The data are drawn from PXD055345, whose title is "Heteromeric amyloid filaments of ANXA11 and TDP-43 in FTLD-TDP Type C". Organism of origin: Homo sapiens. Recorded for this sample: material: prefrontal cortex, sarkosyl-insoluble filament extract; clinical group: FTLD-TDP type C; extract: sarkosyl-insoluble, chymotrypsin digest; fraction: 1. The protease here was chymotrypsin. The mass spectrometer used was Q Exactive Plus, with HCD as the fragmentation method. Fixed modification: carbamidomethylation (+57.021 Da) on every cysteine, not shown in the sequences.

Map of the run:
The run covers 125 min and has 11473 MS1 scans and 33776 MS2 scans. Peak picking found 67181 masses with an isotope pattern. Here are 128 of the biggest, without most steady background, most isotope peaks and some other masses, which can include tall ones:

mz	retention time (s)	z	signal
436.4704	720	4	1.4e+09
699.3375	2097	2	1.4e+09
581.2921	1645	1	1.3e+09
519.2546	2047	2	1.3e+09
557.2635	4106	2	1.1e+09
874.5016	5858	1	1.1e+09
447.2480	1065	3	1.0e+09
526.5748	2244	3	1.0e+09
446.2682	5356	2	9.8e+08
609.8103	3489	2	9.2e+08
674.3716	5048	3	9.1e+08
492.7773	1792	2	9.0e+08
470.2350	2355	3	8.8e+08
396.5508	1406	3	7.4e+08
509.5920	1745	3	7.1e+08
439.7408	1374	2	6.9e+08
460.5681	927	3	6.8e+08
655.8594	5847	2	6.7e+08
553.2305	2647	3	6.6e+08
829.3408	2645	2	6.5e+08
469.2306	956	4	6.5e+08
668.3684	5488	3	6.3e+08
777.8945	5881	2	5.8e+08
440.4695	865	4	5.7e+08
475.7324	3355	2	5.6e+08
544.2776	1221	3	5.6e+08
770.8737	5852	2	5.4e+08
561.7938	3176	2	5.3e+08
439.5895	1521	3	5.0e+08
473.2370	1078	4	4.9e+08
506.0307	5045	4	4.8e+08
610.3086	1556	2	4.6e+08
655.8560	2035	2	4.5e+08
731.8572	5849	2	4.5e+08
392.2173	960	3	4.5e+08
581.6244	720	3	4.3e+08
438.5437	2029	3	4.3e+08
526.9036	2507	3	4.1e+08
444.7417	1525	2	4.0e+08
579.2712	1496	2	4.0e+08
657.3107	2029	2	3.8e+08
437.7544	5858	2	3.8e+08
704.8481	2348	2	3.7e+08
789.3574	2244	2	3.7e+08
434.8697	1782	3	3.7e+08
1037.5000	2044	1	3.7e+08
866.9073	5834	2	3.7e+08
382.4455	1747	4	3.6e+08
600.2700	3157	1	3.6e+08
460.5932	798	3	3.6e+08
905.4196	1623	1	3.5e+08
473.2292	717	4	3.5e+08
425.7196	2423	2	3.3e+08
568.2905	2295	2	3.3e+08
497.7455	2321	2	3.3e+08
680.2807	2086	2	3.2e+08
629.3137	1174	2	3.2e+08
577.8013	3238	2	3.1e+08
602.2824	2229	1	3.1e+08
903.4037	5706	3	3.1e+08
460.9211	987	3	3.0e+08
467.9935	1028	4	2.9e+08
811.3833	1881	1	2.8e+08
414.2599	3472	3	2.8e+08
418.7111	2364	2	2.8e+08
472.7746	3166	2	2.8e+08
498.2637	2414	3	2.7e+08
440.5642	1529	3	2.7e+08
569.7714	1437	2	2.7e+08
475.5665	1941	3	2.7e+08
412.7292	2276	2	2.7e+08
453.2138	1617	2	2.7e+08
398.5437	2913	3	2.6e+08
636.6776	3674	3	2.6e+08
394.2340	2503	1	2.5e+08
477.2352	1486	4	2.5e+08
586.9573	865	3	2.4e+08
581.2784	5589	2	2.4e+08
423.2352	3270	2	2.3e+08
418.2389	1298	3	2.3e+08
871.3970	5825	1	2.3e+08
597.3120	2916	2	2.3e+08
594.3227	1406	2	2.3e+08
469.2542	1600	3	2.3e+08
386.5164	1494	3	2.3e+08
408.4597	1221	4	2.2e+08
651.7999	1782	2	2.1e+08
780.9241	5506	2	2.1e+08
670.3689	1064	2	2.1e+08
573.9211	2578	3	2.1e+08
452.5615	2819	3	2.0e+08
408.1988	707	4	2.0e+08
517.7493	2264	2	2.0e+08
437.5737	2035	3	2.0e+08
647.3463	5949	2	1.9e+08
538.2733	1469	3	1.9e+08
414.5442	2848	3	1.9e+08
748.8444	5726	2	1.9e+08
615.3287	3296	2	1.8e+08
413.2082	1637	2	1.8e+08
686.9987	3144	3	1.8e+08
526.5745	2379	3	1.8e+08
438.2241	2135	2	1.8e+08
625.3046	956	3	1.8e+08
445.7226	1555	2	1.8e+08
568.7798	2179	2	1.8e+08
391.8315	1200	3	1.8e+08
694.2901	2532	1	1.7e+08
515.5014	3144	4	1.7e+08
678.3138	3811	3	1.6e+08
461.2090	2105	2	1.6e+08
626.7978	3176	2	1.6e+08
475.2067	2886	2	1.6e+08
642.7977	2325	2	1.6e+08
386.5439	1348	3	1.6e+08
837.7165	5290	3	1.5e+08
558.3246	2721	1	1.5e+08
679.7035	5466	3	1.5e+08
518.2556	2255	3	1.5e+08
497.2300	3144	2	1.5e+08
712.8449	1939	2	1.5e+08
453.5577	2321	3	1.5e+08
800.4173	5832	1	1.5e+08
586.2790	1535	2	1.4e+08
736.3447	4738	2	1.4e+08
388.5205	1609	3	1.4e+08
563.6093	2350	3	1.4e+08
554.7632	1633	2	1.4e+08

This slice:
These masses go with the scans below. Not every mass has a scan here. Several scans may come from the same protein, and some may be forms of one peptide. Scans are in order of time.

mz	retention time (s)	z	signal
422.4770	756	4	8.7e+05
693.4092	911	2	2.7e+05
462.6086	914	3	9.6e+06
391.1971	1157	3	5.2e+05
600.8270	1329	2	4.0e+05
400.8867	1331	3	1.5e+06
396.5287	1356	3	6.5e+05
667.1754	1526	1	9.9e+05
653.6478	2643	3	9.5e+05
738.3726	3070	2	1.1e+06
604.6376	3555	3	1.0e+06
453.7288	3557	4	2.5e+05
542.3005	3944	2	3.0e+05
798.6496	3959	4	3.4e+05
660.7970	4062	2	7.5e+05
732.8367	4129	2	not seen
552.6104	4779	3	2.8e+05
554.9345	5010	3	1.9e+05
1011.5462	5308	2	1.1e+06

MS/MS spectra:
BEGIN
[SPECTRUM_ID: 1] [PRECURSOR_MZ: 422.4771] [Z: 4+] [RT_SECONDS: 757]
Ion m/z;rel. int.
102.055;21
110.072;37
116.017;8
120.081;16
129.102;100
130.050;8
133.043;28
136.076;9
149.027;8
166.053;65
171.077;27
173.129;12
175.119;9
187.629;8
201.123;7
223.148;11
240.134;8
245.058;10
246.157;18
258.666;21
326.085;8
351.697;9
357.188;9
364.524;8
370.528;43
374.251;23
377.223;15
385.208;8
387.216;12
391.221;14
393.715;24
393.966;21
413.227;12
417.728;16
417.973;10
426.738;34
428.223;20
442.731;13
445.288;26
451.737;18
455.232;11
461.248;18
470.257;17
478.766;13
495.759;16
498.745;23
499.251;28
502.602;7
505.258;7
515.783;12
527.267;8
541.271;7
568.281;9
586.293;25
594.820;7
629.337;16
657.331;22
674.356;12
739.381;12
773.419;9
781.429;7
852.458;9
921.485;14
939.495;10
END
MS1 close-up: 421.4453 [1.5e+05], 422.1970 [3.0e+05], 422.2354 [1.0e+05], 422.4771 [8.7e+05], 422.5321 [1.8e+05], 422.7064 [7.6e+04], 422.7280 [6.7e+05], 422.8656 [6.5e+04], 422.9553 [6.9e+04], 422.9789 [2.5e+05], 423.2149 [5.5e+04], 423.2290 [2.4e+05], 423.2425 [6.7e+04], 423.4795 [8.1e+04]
Fragment annotation: 175.119 (y1 +R) | 246.157 (y2 +A) | 374.251 (y3 +K) | 187.629 (y3²⁺) | 445.288 (y4 +A) | 223.148 (y4²⁺) | 258.666 (y5²⁺ +A) | 351.697 (y7²⁺ +GE) | 773.419 (y8 +A) | 387.216 (y8²⁺) | 451.737 (y9²⁺ +E) | 515.783 (y10²⁺ +K) | 594.820 (y12²⁺ +SA) | 357.188 (b3 +REA) | 428.223 (b4 +A) | 586.293 (b6 +AS) | 657.331 (b7 +A) | 442.731 (y9-H2O²⁺) | 568.281 (b6-H2O) | 629.337 (a7) | 417.973 (precursor-H2O⁴⁺) | 102.055 (imm E)
Best hit: REAAASAKEAGEAAKAR
Assignment confidence: 99%

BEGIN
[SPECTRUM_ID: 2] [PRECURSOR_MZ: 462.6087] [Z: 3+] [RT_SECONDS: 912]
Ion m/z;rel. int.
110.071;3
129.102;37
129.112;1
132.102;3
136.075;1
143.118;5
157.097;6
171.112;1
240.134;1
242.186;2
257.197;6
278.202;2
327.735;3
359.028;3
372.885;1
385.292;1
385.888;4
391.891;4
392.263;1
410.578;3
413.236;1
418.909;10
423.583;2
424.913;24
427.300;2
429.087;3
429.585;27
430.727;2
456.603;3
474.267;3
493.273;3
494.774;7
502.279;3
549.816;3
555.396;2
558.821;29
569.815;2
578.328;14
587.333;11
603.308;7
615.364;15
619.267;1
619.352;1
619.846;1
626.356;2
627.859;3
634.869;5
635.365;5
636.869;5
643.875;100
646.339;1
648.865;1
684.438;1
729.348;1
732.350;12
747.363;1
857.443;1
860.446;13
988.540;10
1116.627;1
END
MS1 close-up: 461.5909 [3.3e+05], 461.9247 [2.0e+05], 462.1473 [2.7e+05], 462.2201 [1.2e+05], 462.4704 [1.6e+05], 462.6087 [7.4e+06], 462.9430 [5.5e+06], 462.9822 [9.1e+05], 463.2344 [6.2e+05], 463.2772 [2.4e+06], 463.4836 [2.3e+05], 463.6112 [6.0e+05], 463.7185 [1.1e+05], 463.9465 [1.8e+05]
Fragment annotation: 132.102 (y1 +L) | 474.267 (y4 +RAD) | 603.308 (y5 +E) | 732.350 (y6 +E) | 860.446 (y7 +K) | 430.727 (y7²⁺) | 988.540 (y8 +K) | 494.774 (y8²⁺) | 1116.627 (y9 +K) | 558.821 (y9²⁺) | 372.885 (y9³⁺) | 615.364 (y10²⁺ +I) | 410.578 (y10³⁺) | 643.875 (y11²⁺ +G) | 429.585 (y11³⁺) | 157.097 (b2 +VG) | 327.735 (b6²⁺) | 627.859 (b11²⁺) | 549.816 (y9-H2O²⁺) | 634.869 (y11-H2O²⁺) | 635.365 (y11-NH3²⁺) | 619.352 (b11-NH3²⁺) | 129.102 (a2) | 242.186 (a3) | 456.603 (precursor-H2O³⁺) | 143.118 (GI-CO internal) | 171.112 (GI internal) | 257.197 (KK internal) | 385.292 (KKK internal) | 427.300 (GIKK internal) | 129.112 (imm R)
Best hit: VGIKKKEERADL
Assignment confidence: 99%

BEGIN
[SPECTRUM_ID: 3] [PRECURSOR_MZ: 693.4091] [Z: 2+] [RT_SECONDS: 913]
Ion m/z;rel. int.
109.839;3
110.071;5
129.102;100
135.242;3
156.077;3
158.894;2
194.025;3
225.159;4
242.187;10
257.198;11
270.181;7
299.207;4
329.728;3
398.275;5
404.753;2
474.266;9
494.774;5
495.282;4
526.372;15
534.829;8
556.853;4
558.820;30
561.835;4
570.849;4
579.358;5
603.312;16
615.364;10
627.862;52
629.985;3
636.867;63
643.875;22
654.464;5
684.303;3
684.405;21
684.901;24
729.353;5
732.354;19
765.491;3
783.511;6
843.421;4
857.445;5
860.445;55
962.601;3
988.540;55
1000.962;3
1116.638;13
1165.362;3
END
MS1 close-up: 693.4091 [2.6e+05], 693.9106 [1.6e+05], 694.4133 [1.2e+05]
The same neutral mass as scan 2, in a different charge state and at about the same time. Shared peaks include scan 2's y6, y7, y8, y8²⁺, y9, y9²⁺, y10²⁺ and y11²⁺.
Fragment annotation: 474.266 (y4) | 603.312 (y5 +E) | 732.354 (y6 +E) | 860.445 (y7 +K) | 988.540 (y8 +K) | 494.774 (y8²⁺) | 1116.638 (y9 +K) | 558.820 (y9²⁺) | 615.364 (y10²⁺ +I) | 643.875 (y11²⁺ +G) | 270.181 (b3 +VGI) | 398.275 (b4 +K) | 526.372 (b5 +K) | 654.464 (b6 +K) | 783.511 (b7 +E) | 534.829 (b9²⁺ +ER) | 627.862 (b11²⁺ +AD) | 843.421 (y7-NH3) | 765.491 (b7-H2O) | 561.835 (b10-NH3²⁺) | 129.102 (a2) | 242.187 (a3) | 684.405 (precursor-H2O²⁺) | 684.901 (precursor-NH3²⁺) | 257.198 (KK internal) | 299.207 (GIK internal)
Best hit: VGIKKKEERADL
Assignment confidence: 99%

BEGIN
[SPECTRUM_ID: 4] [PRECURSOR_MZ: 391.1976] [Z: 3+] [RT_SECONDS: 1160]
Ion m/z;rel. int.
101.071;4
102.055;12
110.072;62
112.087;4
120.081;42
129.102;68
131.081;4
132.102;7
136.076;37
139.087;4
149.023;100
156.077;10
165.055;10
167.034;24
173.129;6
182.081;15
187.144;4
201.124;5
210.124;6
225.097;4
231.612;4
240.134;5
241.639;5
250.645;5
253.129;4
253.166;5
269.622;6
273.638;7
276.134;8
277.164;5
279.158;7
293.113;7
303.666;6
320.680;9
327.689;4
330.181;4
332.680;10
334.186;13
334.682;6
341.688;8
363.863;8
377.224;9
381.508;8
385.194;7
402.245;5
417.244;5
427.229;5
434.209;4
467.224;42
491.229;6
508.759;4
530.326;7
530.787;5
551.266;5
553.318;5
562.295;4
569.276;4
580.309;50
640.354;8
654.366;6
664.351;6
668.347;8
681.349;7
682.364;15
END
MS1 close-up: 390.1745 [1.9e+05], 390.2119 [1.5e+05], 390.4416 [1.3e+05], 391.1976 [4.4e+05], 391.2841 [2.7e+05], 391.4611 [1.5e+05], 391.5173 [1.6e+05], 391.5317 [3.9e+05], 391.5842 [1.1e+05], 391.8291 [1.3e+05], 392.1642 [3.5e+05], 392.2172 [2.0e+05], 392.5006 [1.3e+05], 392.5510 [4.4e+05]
Fragment annotation: 182.081 (y1 +Y) | 467.224 (y3 +RE) | 580.309 (y4 +L) | 434.209 (b4) | 491.229 (b5 +G) | 293.113 (y2-H2O) | 562.295 (y4-H2O) | 427.229 (b5-CH4SO) | 385.194 (precursor-H2O³⁺) | 102.055 (imm E) | 112.087 (imm R-NH3) | 136.076 (imm Y)
Best hit: M[Oxidation]KASGTLREY
Assignment confidence: 99%

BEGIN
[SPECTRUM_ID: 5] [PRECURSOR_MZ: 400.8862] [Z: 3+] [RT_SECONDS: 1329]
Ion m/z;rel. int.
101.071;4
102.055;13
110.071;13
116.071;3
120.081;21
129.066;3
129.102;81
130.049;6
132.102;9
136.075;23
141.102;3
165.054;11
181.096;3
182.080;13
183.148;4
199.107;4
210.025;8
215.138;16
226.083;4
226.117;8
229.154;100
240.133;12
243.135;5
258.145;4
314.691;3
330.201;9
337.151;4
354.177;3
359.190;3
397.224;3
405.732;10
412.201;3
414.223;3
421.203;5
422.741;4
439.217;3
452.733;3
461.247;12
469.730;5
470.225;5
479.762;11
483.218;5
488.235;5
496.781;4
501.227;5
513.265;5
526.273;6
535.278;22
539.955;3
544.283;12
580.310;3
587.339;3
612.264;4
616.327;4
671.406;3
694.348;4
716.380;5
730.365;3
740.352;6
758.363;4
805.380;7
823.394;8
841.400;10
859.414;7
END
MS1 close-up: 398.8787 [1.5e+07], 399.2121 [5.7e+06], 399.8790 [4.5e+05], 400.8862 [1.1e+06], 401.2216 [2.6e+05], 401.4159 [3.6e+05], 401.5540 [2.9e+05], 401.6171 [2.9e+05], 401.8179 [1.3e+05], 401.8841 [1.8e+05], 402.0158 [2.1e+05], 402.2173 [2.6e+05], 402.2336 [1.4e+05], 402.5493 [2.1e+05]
Fragment annotation: 132.102 (y1 +L) | 229.154 (y2 +P) | 330.201 (y3 +T) | 587.339 (y5 +EK) | 716.380 (y6 +E) | 422.741 (y7²⁺ +K) | 479.762 (y8²⁺ +N) | 544.283 (y9²⁺ +E) | 243.135 (b2 +IE) | 535.278 (b9²⁺) | 414.223 (y7-NH3²⁺) | 526.273 (b9-H2O²⁺) | 215.138 (a2) | 359.190 (EKT internal) | 488.235 (EEKT internal) | 501.227 (ENKE internal) | 102.055 (imm E)
Best hit: IENKEEKTPL
Assignment confidence: 99%

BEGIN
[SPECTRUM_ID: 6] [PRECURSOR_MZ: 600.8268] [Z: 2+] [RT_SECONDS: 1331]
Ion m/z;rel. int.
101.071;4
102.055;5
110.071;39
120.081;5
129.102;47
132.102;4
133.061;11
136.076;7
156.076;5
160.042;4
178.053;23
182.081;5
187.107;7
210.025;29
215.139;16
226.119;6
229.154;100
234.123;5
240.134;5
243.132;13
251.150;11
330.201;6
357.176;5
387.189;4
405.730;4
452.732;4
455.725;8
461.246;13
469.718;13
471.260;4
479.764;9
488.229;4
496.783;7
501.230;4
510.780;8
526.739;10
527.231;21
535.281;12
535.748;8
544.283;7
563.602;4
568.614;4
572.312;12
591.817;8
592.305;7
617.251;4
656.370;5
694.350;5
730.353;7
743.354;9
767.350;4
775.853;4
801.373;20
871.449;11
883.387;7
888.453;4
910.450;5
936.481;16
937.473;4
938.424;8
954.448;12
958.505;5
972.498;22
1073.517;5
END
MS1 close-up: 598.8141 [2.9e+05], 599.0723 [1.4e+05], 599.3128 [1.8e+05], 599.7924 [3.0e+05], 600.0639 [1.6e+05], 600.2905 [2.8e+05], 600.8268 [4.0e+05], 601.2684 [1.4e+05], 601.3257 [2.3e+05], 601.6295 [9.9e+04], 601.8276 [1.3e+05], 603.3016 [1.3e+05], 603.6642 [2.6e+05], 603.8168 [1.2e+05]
Same neutral mass as scan 5, at another charge and at about the same time. The peaks in common include that scan's b2, b9²⁺, y1, y2, y3, y8²⁺ and y9²⁺.
Fragment annotation: 132.102 (y1 +L) | 229.154 (y2 +P) | 330.201 (y3 +T) | 479.764 (y8²⁺) | 544.283 (y9²⁺ +E) | 243.132 (b2 +IE) | 357.176 (b3 +N) | 743.354 (b6 +KEE) | 871.449 (b7 +K) | 972.498 (b8 +T) | 535.281 (b9²⁺ +P) | 215.139 (a2) | 591.817 (precursor-H2O²⁺) | 387.189 (KEE internal) | 488.229 (EEKT internal) | 501.230 (ENKE internal) | 102.055 (imm E)
Best hit: IENKEEKTPL
Assignment confidence: 99%

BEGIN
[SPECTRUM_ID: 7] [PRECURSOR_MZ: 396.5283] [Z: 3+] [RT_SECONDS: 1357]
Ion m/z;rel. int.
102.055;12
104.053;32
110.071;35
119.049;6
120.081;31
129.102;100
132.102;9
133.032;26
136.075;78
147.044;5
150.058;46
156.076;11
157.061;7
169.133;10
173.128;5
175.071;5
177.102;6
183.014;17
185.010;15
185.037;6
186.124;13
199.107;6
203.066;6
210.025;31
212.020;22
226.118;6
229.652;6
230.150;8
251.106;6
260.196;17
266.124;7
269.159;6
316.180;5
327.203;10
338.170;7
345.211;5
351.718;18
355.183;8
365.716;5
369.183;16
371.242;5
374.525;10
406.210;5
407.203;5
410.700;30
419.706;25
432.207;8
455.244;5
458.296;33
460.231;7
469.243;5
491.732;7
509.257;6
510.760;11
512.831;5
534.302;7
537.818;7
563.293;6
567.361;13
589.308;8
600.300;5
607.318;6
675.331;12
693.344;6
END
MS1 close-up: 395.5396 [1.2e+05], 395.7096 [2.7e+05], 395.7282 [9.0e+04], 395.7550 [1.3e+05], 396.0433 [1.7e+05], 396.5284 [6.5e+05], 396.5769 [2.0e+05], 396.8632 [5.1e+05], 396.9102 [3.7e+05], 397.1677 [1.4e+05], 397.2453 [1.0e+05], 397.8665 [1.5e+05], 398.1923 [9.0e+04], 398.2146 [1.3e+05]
Fragment annotation: 150.058 (y1 +M) | 251.106 (y2 +T) | 203.066 (b2 +SD) | 432.207 (b4 +KT) | 600.300 (b6 +PA) | 369.183 (b7²⁺ +H) | 419.706 (b8²⁺ +T) | 469.243 (b9²⁺ +V) | 410.700 (b8-H2O²⁺) | 460.231 (b9-H2O²⁺) | 510.760 (b10-H2O²⁺) | 175.071 (a2) | 327.203 (KTP internal) | 407.203 (TPAH internal) | 607.318 (PAHTVT internal) | 104.053 (imm M) | 110.071 (imm H)
Best hit: SDKTPAHTVTM
Assignment confidence: 99%

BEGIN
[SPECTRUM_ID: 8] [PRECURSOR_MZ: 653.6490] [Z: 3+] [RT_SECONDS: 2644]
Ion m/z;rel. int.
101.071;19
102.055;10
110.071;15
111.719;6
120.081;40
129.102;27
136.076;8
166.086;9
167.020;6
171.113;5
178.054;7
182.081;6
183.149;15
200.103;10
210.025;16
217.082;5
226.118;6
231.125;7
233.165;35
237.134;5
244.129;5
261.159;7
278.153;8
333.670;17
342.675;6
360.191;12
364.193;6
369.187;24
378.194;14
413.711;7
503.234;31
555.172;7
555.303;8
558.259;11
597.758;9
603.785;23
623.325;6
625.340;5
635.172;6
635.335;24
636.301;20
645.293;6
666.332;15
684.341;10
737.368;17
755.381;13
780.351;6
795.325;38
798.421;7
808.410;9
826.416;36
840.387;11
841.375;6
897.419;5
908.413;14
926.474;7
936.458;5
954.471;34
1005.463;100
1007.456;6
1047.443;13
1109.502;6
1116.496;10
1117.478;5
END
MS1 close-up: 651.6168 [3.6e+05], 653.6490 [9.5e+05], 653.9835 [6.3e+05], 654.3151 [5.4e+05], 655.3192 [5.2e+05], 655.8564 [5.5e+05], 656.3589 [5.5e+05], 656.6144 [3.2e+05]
Fragment annotation: 166.086 (y1 +F) | 795.325 (y7) | 908.413 (y8 +L) | 1005.463 (y9 +P) | 503.234 (y9²⁺) | 684.341 (b6) | 342.675 (b6²⁺) | 755.381 (b7 +A) | 378.194 (b7²⁺) | 826.416 (b8 +A) | 413.711 (b8²⁺) | 954.471 (b9 +Q) | 1116.496 (y10-NH3) | 558.259 (y10-H2O²⁺) | 666.332 (b6-H2O) | 333.670 (b6-H2O²⁺) | 737.368 (b7-H2O) | 369.187 (b7-H2O²⁺) | 808.410 (b8-H2O) | 936.458 (b9-H2O) | 102.055 (a1) | 244.129 (a3) | 798.421 (a8) | 926.474 (a9) | 171.113 (LG internal) | 200.103 (QA internal) | 226.118 (QP internal) | 101.071 (imm Q) | 120.081 (imm F)
Best hit: EAARQQAAQPLGERDGDF
Assignment confidence: 90%

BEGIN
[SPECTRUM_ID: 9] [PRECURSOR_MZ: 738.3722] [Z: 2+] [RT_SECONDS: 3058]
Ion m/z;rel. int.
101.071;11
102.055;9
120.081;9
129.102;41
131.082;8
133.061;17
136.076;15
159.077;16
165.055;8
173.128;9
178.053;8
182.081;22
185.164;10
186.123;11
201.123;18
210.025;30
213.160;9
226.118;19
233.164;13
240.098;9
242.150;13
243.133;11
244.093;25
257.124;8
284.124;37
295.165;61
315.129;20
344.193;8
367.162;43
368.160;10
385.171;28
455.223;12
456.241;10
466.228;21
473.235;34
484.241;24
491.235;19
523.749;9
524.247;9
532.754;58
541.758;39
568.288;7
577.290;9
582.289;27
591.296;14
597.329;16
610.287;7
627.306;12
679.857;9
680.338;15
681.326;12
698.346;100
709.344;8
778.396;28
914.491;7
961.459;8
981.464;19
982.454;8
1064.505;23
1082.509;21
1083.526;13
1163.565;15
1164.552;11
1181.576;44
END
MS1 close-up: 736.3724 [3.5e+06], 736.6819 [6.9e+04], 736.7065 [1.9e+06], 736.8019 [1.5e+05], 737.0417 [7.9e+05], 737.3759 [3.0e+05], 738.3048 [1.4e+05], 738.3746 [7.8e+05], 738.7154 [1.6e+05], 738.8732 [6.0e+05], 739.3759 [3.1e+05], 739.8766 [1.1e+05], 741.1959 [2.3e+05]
Fragment annotation: 182.081 (y1 +Y) | 295.165 (y2 +I) | 778.396 (y7) | 159.077 (b2 +AS) | 344.193 (b4 +GK) | 473.235 (b5 +E) | 698.346 (b7 +PQ) | 981.464 (b10 +PGE) | 491.235 (b10²⁺) | 1082.509 (b11 +T) | 541.758 (b11²⁺) | 1181.576 (b12 +V) | 591.296 (b12²⁺) | 455.223 (b5-H2O) | 680.338 (b7-H2O) | 681.326 (b7-NH3) | 1064.505 (b11-H2O) | 532.754 (b11-H2O²⁺) | 1163.565 (b12-H2O) | 1164.552 (b12-NH3) | 582.289 (b12-H2O²⁺) | 131.082 (a2) | 173.128 (TV-CO internal) | 185.164 (VI-CO internal) | 186.123 (GK internal) | 201.123 (TV internal) | 213.160 (VI internal) | 226.118 (PQ internal) | 284.124 (PGE internal) | 385.171 (PGET internal) | 484.241 (PGETV internal) | 610.287 (PQPGET internal) | 101.071 (imm Q) | 102.055 (imm E) | 136.076 (imm Y)
Best hit: ASGKEPQPGETVIY
Assignment confidence: 99%

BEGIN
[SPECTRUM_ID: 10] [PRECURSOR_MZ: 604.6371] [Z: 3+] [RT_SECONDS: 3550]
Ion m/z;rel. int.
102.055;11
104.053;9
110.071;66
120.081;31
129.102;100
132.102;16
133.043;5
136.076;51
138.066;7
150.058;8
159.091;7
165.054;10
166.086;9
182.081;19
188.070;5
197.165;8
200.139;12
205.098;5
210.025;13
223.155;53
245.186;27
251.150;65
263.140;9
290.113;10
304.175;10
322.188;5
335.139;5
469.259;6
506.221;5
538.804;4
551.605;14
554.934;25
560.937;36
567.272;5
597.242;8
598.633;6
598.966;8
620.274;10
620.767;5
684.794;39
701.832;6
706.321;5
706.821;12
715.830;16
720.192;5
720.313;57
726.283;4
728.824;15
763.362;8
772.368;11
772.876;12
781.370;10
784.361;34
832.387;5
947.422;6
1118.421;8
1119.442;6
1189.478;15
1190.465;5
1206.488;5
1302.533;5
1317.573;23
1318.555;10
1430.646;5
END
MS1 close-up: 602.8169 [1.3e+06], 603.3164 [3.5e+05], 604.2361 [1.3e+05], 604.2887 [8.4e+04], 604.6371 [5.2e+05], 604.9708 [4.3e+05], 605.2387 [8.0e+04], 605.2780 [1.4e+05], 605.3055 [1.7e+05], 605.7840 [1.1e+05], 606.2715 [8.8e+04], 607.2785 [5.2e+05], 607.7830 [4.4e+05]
Fragment annotation: 132.102 (y1 +L) | 245.186 (y2 +L) | 781.370 (y13²⁺) | 251.150 (b2 +HL) | 322.188 (b3 +A) | 597.242 (b5 +CD) | 726.283 (b6 +E) | 506.221 (b8²⁺ +ER) | 620.274 (b10²⁺ +VE) | 684.794 (b11²⁺ +E) | 720.313 (b12²⁺ +A) | 784.361 (b13²⁺ +K) | 772.368 (y13-H2O²⁺) | 304.175 (b3-H2O) | 832.387 (b14-NH3²⁺) | 223.155 (a2) | 598.633 (precursor-H2O³⁺) | 598.966 (precursor-NH3³⁺) | 200.139 (AK internal) | 102.055 (imm E) | 110.071 (imm H) | 133.043 (imm C(cam)) | 772.876 (y13-H2O²⁺ 13C)
Best hit: HLACDEERVEEAKLL
Assignment confidence: 99%

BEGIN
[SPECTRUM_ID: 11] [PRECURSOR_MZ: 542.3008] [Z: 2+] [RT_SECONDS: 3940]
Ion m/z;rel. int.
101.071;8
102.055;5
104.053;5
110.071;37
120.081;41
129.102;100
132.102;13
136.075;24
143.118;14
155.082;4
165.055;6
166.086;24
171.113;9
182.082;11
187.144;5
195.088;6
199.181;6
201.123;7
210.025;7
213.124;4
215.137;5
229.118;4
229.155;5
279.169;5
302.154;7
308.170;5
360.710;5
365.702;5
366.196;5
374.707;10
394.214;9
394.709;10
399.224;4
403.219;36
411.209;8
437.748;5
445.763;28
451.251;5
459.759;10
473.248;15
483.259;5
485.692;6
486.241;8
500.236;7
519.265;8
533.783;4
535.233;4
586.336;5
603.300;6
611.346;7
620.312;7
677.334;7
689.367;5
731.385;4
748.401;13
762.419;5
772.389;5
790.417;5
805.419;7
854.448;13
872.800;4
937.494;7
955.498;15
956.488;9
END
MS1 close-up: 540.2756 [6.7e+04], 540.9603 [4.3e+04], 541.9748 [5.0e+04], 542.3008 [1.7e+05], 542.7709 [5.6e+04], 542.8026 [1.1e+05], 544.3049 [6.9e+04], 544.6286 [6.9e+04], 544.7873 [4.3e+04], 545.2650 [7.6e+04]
Fragment annotation: 166.086 (y1 +F) | 279.169 (y2 +L) | 473.248 (y4 +HG) | 586.336 (y5 +L) | 854.448 (y8 +GPN) | 955.498 (y9 +T) | 611.346 (b6) | 748.401 (b7 +H) | 374.707 (b7²⁺) | 805.419 (b8 +G) | 403.219 (b8²⁺) | 459.759 (b9²⁺ +L) | 937.494 (y9-H2O) | 213.124 (b2-NH3) | 731.385 (b7-NH3) | 365.702 (b7-H2O²⁺) | 366.196 (b7-NH3²⁺) | 394.214 (b8-H2O²⁺) | 394.709 (b8-NH3²⁺) | 451.251 (b9-NH3²⁺) | 533.783 (precursor-NH3²⁺) | 143.118 (GL-CO internal) | 155.082 (GP internal) | 171.113 (GL internal) | 195.088 (HG internal) | 308.170 (LHG internal) | 519.265 (PNLHG internal) | 110.071 (imm H) | 120.081 (imm F)
Best hit: KTGPNLHGLF
Assignment confidence: 99%

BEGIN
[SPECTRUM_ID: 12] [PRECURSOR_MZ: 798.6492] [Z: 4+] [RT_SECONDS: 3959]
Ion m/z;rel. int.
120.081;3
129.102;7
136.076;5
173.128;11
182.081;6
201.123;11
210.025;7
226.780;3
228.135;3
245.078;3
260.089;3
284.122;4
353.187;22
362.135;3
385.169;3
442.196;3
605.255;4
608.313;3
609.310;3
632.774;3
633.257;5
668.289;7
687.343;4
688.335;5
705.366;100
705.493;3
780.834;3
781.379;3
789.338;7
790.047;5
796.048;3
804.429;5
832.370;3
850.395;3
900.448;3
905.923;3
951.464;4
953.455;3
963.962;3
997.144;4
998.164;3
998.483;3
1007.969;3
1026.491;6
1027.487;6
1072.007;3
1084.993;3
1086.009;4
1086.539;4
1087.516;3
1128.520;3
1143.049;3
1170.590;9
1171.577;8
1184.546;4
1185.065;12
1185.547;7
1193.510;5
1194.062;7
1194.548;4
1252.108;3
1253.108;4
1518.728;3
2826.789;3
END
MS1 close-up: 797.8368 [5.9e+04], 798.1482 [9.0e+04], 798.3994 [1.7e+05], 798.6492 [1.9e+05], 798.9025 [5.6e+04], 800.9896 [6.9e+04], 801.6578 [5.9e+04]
Fragment annotation: 182.081 (y1 +Y) | 608.313 (y5) | 705.366 (y6 +P) | 353.187 (y6²⁺) | 804.429 (y7 +V) | 1518.728 (y14) | 1170.590 (y21²⁺) | 1252.108 (y22²⁺ +Y) | 997.144 (y27³⁺) | 201.123 (b2 +LS) | 687.343 (b7) | 850.395 (b8 +Y) | 1143.049 (b21²⁺) | 796.048 (b22³⁺ +T) | 688.335 (y6-NH3) | 442.196 (b5-H2O) | 832.370 (b8-H2O) | 1185.065 (b22-NH3²⁺) | 173.128 (a2) | 228.135 (VQ internal) | 260.089 (SDG internal) | 136.076 (imm Y) | 609.310 (y5 13C)
Best hit: LSDGSVQYPITKPREPCGGQNTVPGVRNY via the M+2 peak
Assignment confidence: 90%

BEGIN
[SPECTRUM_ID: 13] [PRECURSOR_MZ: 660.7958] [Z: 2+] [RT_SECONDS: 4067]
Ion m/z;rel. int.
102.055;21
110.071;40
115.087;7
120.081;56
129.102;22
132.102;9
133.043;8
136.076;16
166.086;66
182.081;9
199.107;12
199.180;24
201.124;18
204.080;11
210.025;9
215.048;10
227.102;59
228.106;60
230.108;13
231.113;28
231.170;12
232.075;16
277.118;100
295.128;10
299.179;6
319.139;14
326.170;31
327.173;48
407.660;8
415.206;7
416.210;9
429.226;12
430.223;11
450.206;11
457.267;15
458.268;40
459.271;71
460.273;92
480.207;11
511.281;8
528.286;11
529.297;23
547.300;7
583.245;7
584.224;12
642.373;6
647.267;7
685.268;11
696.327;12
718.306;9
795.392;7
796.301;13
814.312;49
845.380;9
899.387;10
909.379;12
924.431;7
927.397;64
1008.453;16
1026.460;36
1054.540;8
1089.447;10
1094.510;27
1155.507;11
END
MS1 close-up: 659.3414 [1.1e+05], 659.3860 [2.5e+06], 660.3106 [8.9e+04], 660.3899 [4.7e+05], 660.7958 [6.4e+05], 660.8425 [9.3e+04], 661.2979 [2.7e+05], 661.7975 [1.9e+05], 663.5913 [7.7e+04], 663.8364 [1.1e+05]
Fragment annotation: 166.086 (y1 +F) | 295.128 (y2 +E) | 232.075 (b2 +AC) | 584.224 (b6) | 685.268 (b7 +T) | 814.312 (b8 +E) | 407.660 (b8²⁺) | 927.397 (b9 +I) | 1026.460 (b10 +V) | 1155.507 (b11 +E) | 277.118 (y2-H2O) | 796.301 (b8-H2O) | 909.379 (b9-H2O) | 1008.453 (b10-H2O) | 204.080 (a2) | 102.055 (imm E) | 110.071 (imm H) | 120.081 (imm F) | 133.043 (imm C(cam))
Best hit: ACSAGHTEIVEF
Assignment confidence: 98%

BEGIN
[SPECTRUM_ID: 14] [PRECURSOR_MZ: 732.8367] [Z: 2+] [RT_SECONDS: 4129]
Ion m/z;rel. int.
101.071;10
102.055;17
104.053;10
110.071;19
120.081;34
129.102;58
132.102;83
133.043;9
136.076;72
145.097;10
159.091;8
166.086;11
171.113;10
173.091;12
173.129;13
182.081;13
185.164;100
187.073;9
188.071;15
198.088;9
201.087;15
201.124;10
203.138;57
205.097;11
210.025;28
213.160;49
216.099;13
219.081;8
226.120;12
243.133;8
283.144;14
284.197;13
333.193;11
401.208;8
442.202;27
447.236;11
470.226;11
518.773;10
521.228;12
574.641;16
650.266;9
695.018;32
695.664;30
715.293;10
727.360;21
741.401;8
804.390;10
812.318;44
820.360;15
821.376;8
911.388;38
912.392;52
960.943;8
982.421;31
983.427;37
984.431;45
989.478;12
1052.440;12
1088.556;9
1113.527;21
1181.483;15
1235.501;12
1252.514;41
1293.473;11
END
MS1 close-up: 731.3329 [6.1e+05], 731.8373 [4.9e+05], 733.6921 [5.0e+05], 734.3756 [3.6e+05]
Fragment annotation: 205.097 (y1 +W) | 333.193 (y2 +K) | 447.236 (y3 +N) | 1052.440 (y8) | 1181.483 (y9 +E) | 1252.514 (y10 +A) | 213.160 (b2 +LV) | 284.197 (b3 +A) | 1235.501 (y10-NH3) | 185.164 (a2) | 102.055 (imm E) | 104.053 (imm M) | 159.091 (imm W)
Best hit: LVAETEEDMNKW
Assignment confidence: 99%

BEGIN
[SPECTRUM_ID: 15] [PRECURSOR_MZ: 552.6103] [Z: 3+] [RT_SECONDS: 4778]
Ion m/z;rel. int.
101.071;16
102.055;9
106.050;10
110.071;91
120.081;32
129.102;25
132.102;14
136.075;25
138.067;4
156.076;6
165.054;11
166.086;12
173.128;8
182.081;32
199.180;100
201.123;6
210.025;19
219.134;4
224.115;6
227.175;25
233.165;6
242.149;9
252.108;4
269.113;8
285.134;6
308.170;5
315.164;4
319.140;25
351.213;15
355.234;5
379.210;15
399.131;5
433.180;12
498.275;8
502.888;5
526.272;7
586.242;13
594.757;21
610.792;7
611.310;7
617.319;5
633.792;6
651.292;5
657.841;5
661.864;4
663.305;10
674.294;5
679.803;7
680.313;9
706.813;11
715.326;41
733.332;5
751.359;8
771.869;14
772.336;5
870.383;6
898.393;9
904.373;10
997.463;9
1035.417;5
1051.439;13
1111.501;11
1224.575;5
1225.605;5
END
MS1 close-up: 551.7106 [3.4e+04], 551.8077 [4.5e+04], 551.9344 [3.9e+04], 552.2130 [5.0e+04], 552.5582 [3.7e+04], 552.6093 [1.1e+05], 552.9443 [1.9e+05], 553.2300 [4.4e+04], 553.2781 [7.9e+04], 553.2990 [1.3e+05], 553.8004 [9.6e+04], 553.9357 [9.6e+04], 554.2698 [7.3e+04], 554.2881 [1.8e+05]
Fragment annotation: 182.081 (y1 +Y) | 319.140 (y2 +H) | 433.180 (y3 +N) | 904.373 (y7) | 1051.439 (y8 +F) | 594.757 (y9²⁺ +H) | 651.292 (y10²⁺ +L) | 679.803 (y11²⁺ +G) | 715.326 (y12²⁺ +A) | 771.869 (y13²⁺ +I) | 227.175 (b2 +II) | 355.234 (b4 +AG) | 498.275 (b9²⁺) | 772.336 (y6-NH3) | 586.242 (y9-NH3²⁺) | 706.813 (y12-NH3²⁺) | 199.180 (a2) | 224.115 (NH-CO internal) | 242.149 (IAG internal) | 252.108 (NH internal) | 285.134 (HF internal) | 308.170 (GLH internal) | 379.210 (AGLH internal) | 101.071 (imm Q) | 102.055 (imm E) | 110.071 (imm H) | 120.081 (imm F) | 136.075 (imm Y)
Best hit: IIAGLHFDQEVNHY
Assignment confidence: 99%

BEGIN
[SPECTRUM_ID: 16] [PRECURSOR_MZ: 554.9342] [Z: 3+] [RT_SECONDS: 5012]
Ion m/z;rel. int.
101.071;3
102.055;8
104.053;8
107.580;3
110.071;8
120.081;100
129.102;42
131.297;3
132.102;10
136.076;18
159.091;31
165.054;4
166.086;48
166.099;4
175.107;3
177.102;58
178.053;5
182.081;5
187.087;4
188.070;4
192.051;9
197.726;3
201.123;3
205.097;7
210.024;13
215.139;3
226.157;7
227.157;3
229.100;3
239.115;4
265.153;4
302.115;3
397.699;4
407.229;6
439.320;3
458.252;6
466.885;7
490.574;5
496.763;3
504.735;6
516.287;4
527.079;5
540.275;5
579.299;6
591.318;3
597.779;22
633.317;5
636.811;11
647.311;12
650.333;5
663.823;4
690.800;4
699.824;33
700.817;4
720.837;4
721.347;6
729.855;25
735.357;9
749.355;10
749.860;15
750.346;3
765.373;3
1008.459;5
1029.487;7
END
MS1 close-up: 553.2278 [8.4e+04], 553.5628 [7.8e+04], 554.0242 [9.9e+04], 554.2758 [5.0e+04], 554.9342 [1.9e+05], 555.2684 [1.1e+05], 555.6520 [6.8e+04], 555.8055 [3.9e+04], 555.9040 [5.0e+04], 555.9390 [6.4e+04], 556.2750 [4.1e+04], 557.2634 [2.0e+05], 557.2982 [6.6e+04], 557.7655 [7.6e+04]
Fragment annotation: 166.086 (y1 +F) | 265.153 (y2 +V) | 1029.487 (y8) | 579.299 (y9²⁺ +K) | 636.811 (y10²⁺ +D) | 729.855 (y11²⁺ +W) | 205.097 (b2 +GF) | 699.824 (b11²⁺) | 749.355 (b12²⁺ +V) | 720.837 (y11-H2O²⁺) | 721.347 (y11-NH3²⁺) | 187.087 (b2-H2O) | 177.102 (a2) | 302.115 (WD internal) | 120.081 (imm F) | 136.076 (imm Y) | 159.091 (imm W) | 749.860 (b12²⁺ 13C)
Best hit: GFWDKDKSRYDVF
Assignment confidence: 95%

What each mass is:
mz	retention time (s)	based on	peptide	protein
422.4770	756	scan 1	REAAASAKEAGEAAKAR	CC2D1B
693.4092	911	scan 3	VGIKKKEERADL	CYCS
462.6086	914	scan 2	VGIKKKEERADL	CYCS
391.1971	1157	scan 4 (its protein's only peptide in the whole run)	M[Oxidation]KASGTLREY	RPL18A (rests on one peptide)
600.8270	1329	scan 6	IENKEEKTPL	PSMD10
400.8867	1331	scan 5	IENKEEKTPL	PSMD10
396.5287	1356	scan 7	SDKTPAHTVTM	HADHB
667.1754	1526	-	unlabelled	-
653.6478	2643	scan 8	EAARQQAAQPLGERDGDF	PCYT2
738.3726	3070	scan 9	ASGKEPQPGETVIY	PCYT2
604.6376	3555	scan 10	HLACDEERVEEAKLL	PSMD10
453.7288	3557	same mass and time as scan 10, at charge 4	HLACDEERVEEAKLL	PSMD10
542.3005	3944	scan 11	KTGPNLHGLF	CYCS
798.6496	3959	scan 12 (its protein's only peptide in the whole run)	LSDGSVQYPITKPREPCGGQNTVPGVRNY via the M+2 peak	HAPLN1 (rests on one peptide)
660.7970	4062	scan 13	ACSAGHTEIVEF	PSMD10
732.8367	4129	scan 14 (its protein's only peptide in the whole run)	LVAETEEDMNKW	GAB2 (rests on one peptide)
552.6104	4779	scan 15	IIAGLHFDQEVNHY	PCYT2
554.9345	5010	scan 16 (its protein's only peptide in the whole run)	GFWDKDKSRYDVF	HAPLN1 (rests on one peptide)
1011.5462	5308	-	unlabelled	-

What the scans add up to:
- Scans 2, 3 and 11: 2 peptides of Cytochrome c (CYCS, P99999). These scans cover residues 28-37 and 84-95 of its 105 residues.
- Scans 5, 6, 10 and 13: 3 peptides of 26S proteasome non-ATPase regulatory subunit 10 (PSMD10, O75832). These scans cover residues 47-58, 177-191 and 200-209 of its 226 residues.
- Scans 8, 9 and 15: 3 peptides of Ethanolamine-phosphate cytidylyltransferase (PCYT2, Q99447). These scans cover residues 204-217, 245-258 and 372-389 of its 389 residues.
- Scans 12 and 16: 2 peptides of Hyaluronan and proteoglycan link protein 1 (HAPLN1, P10915). These scans cover residues 210-251 of its 354 residues.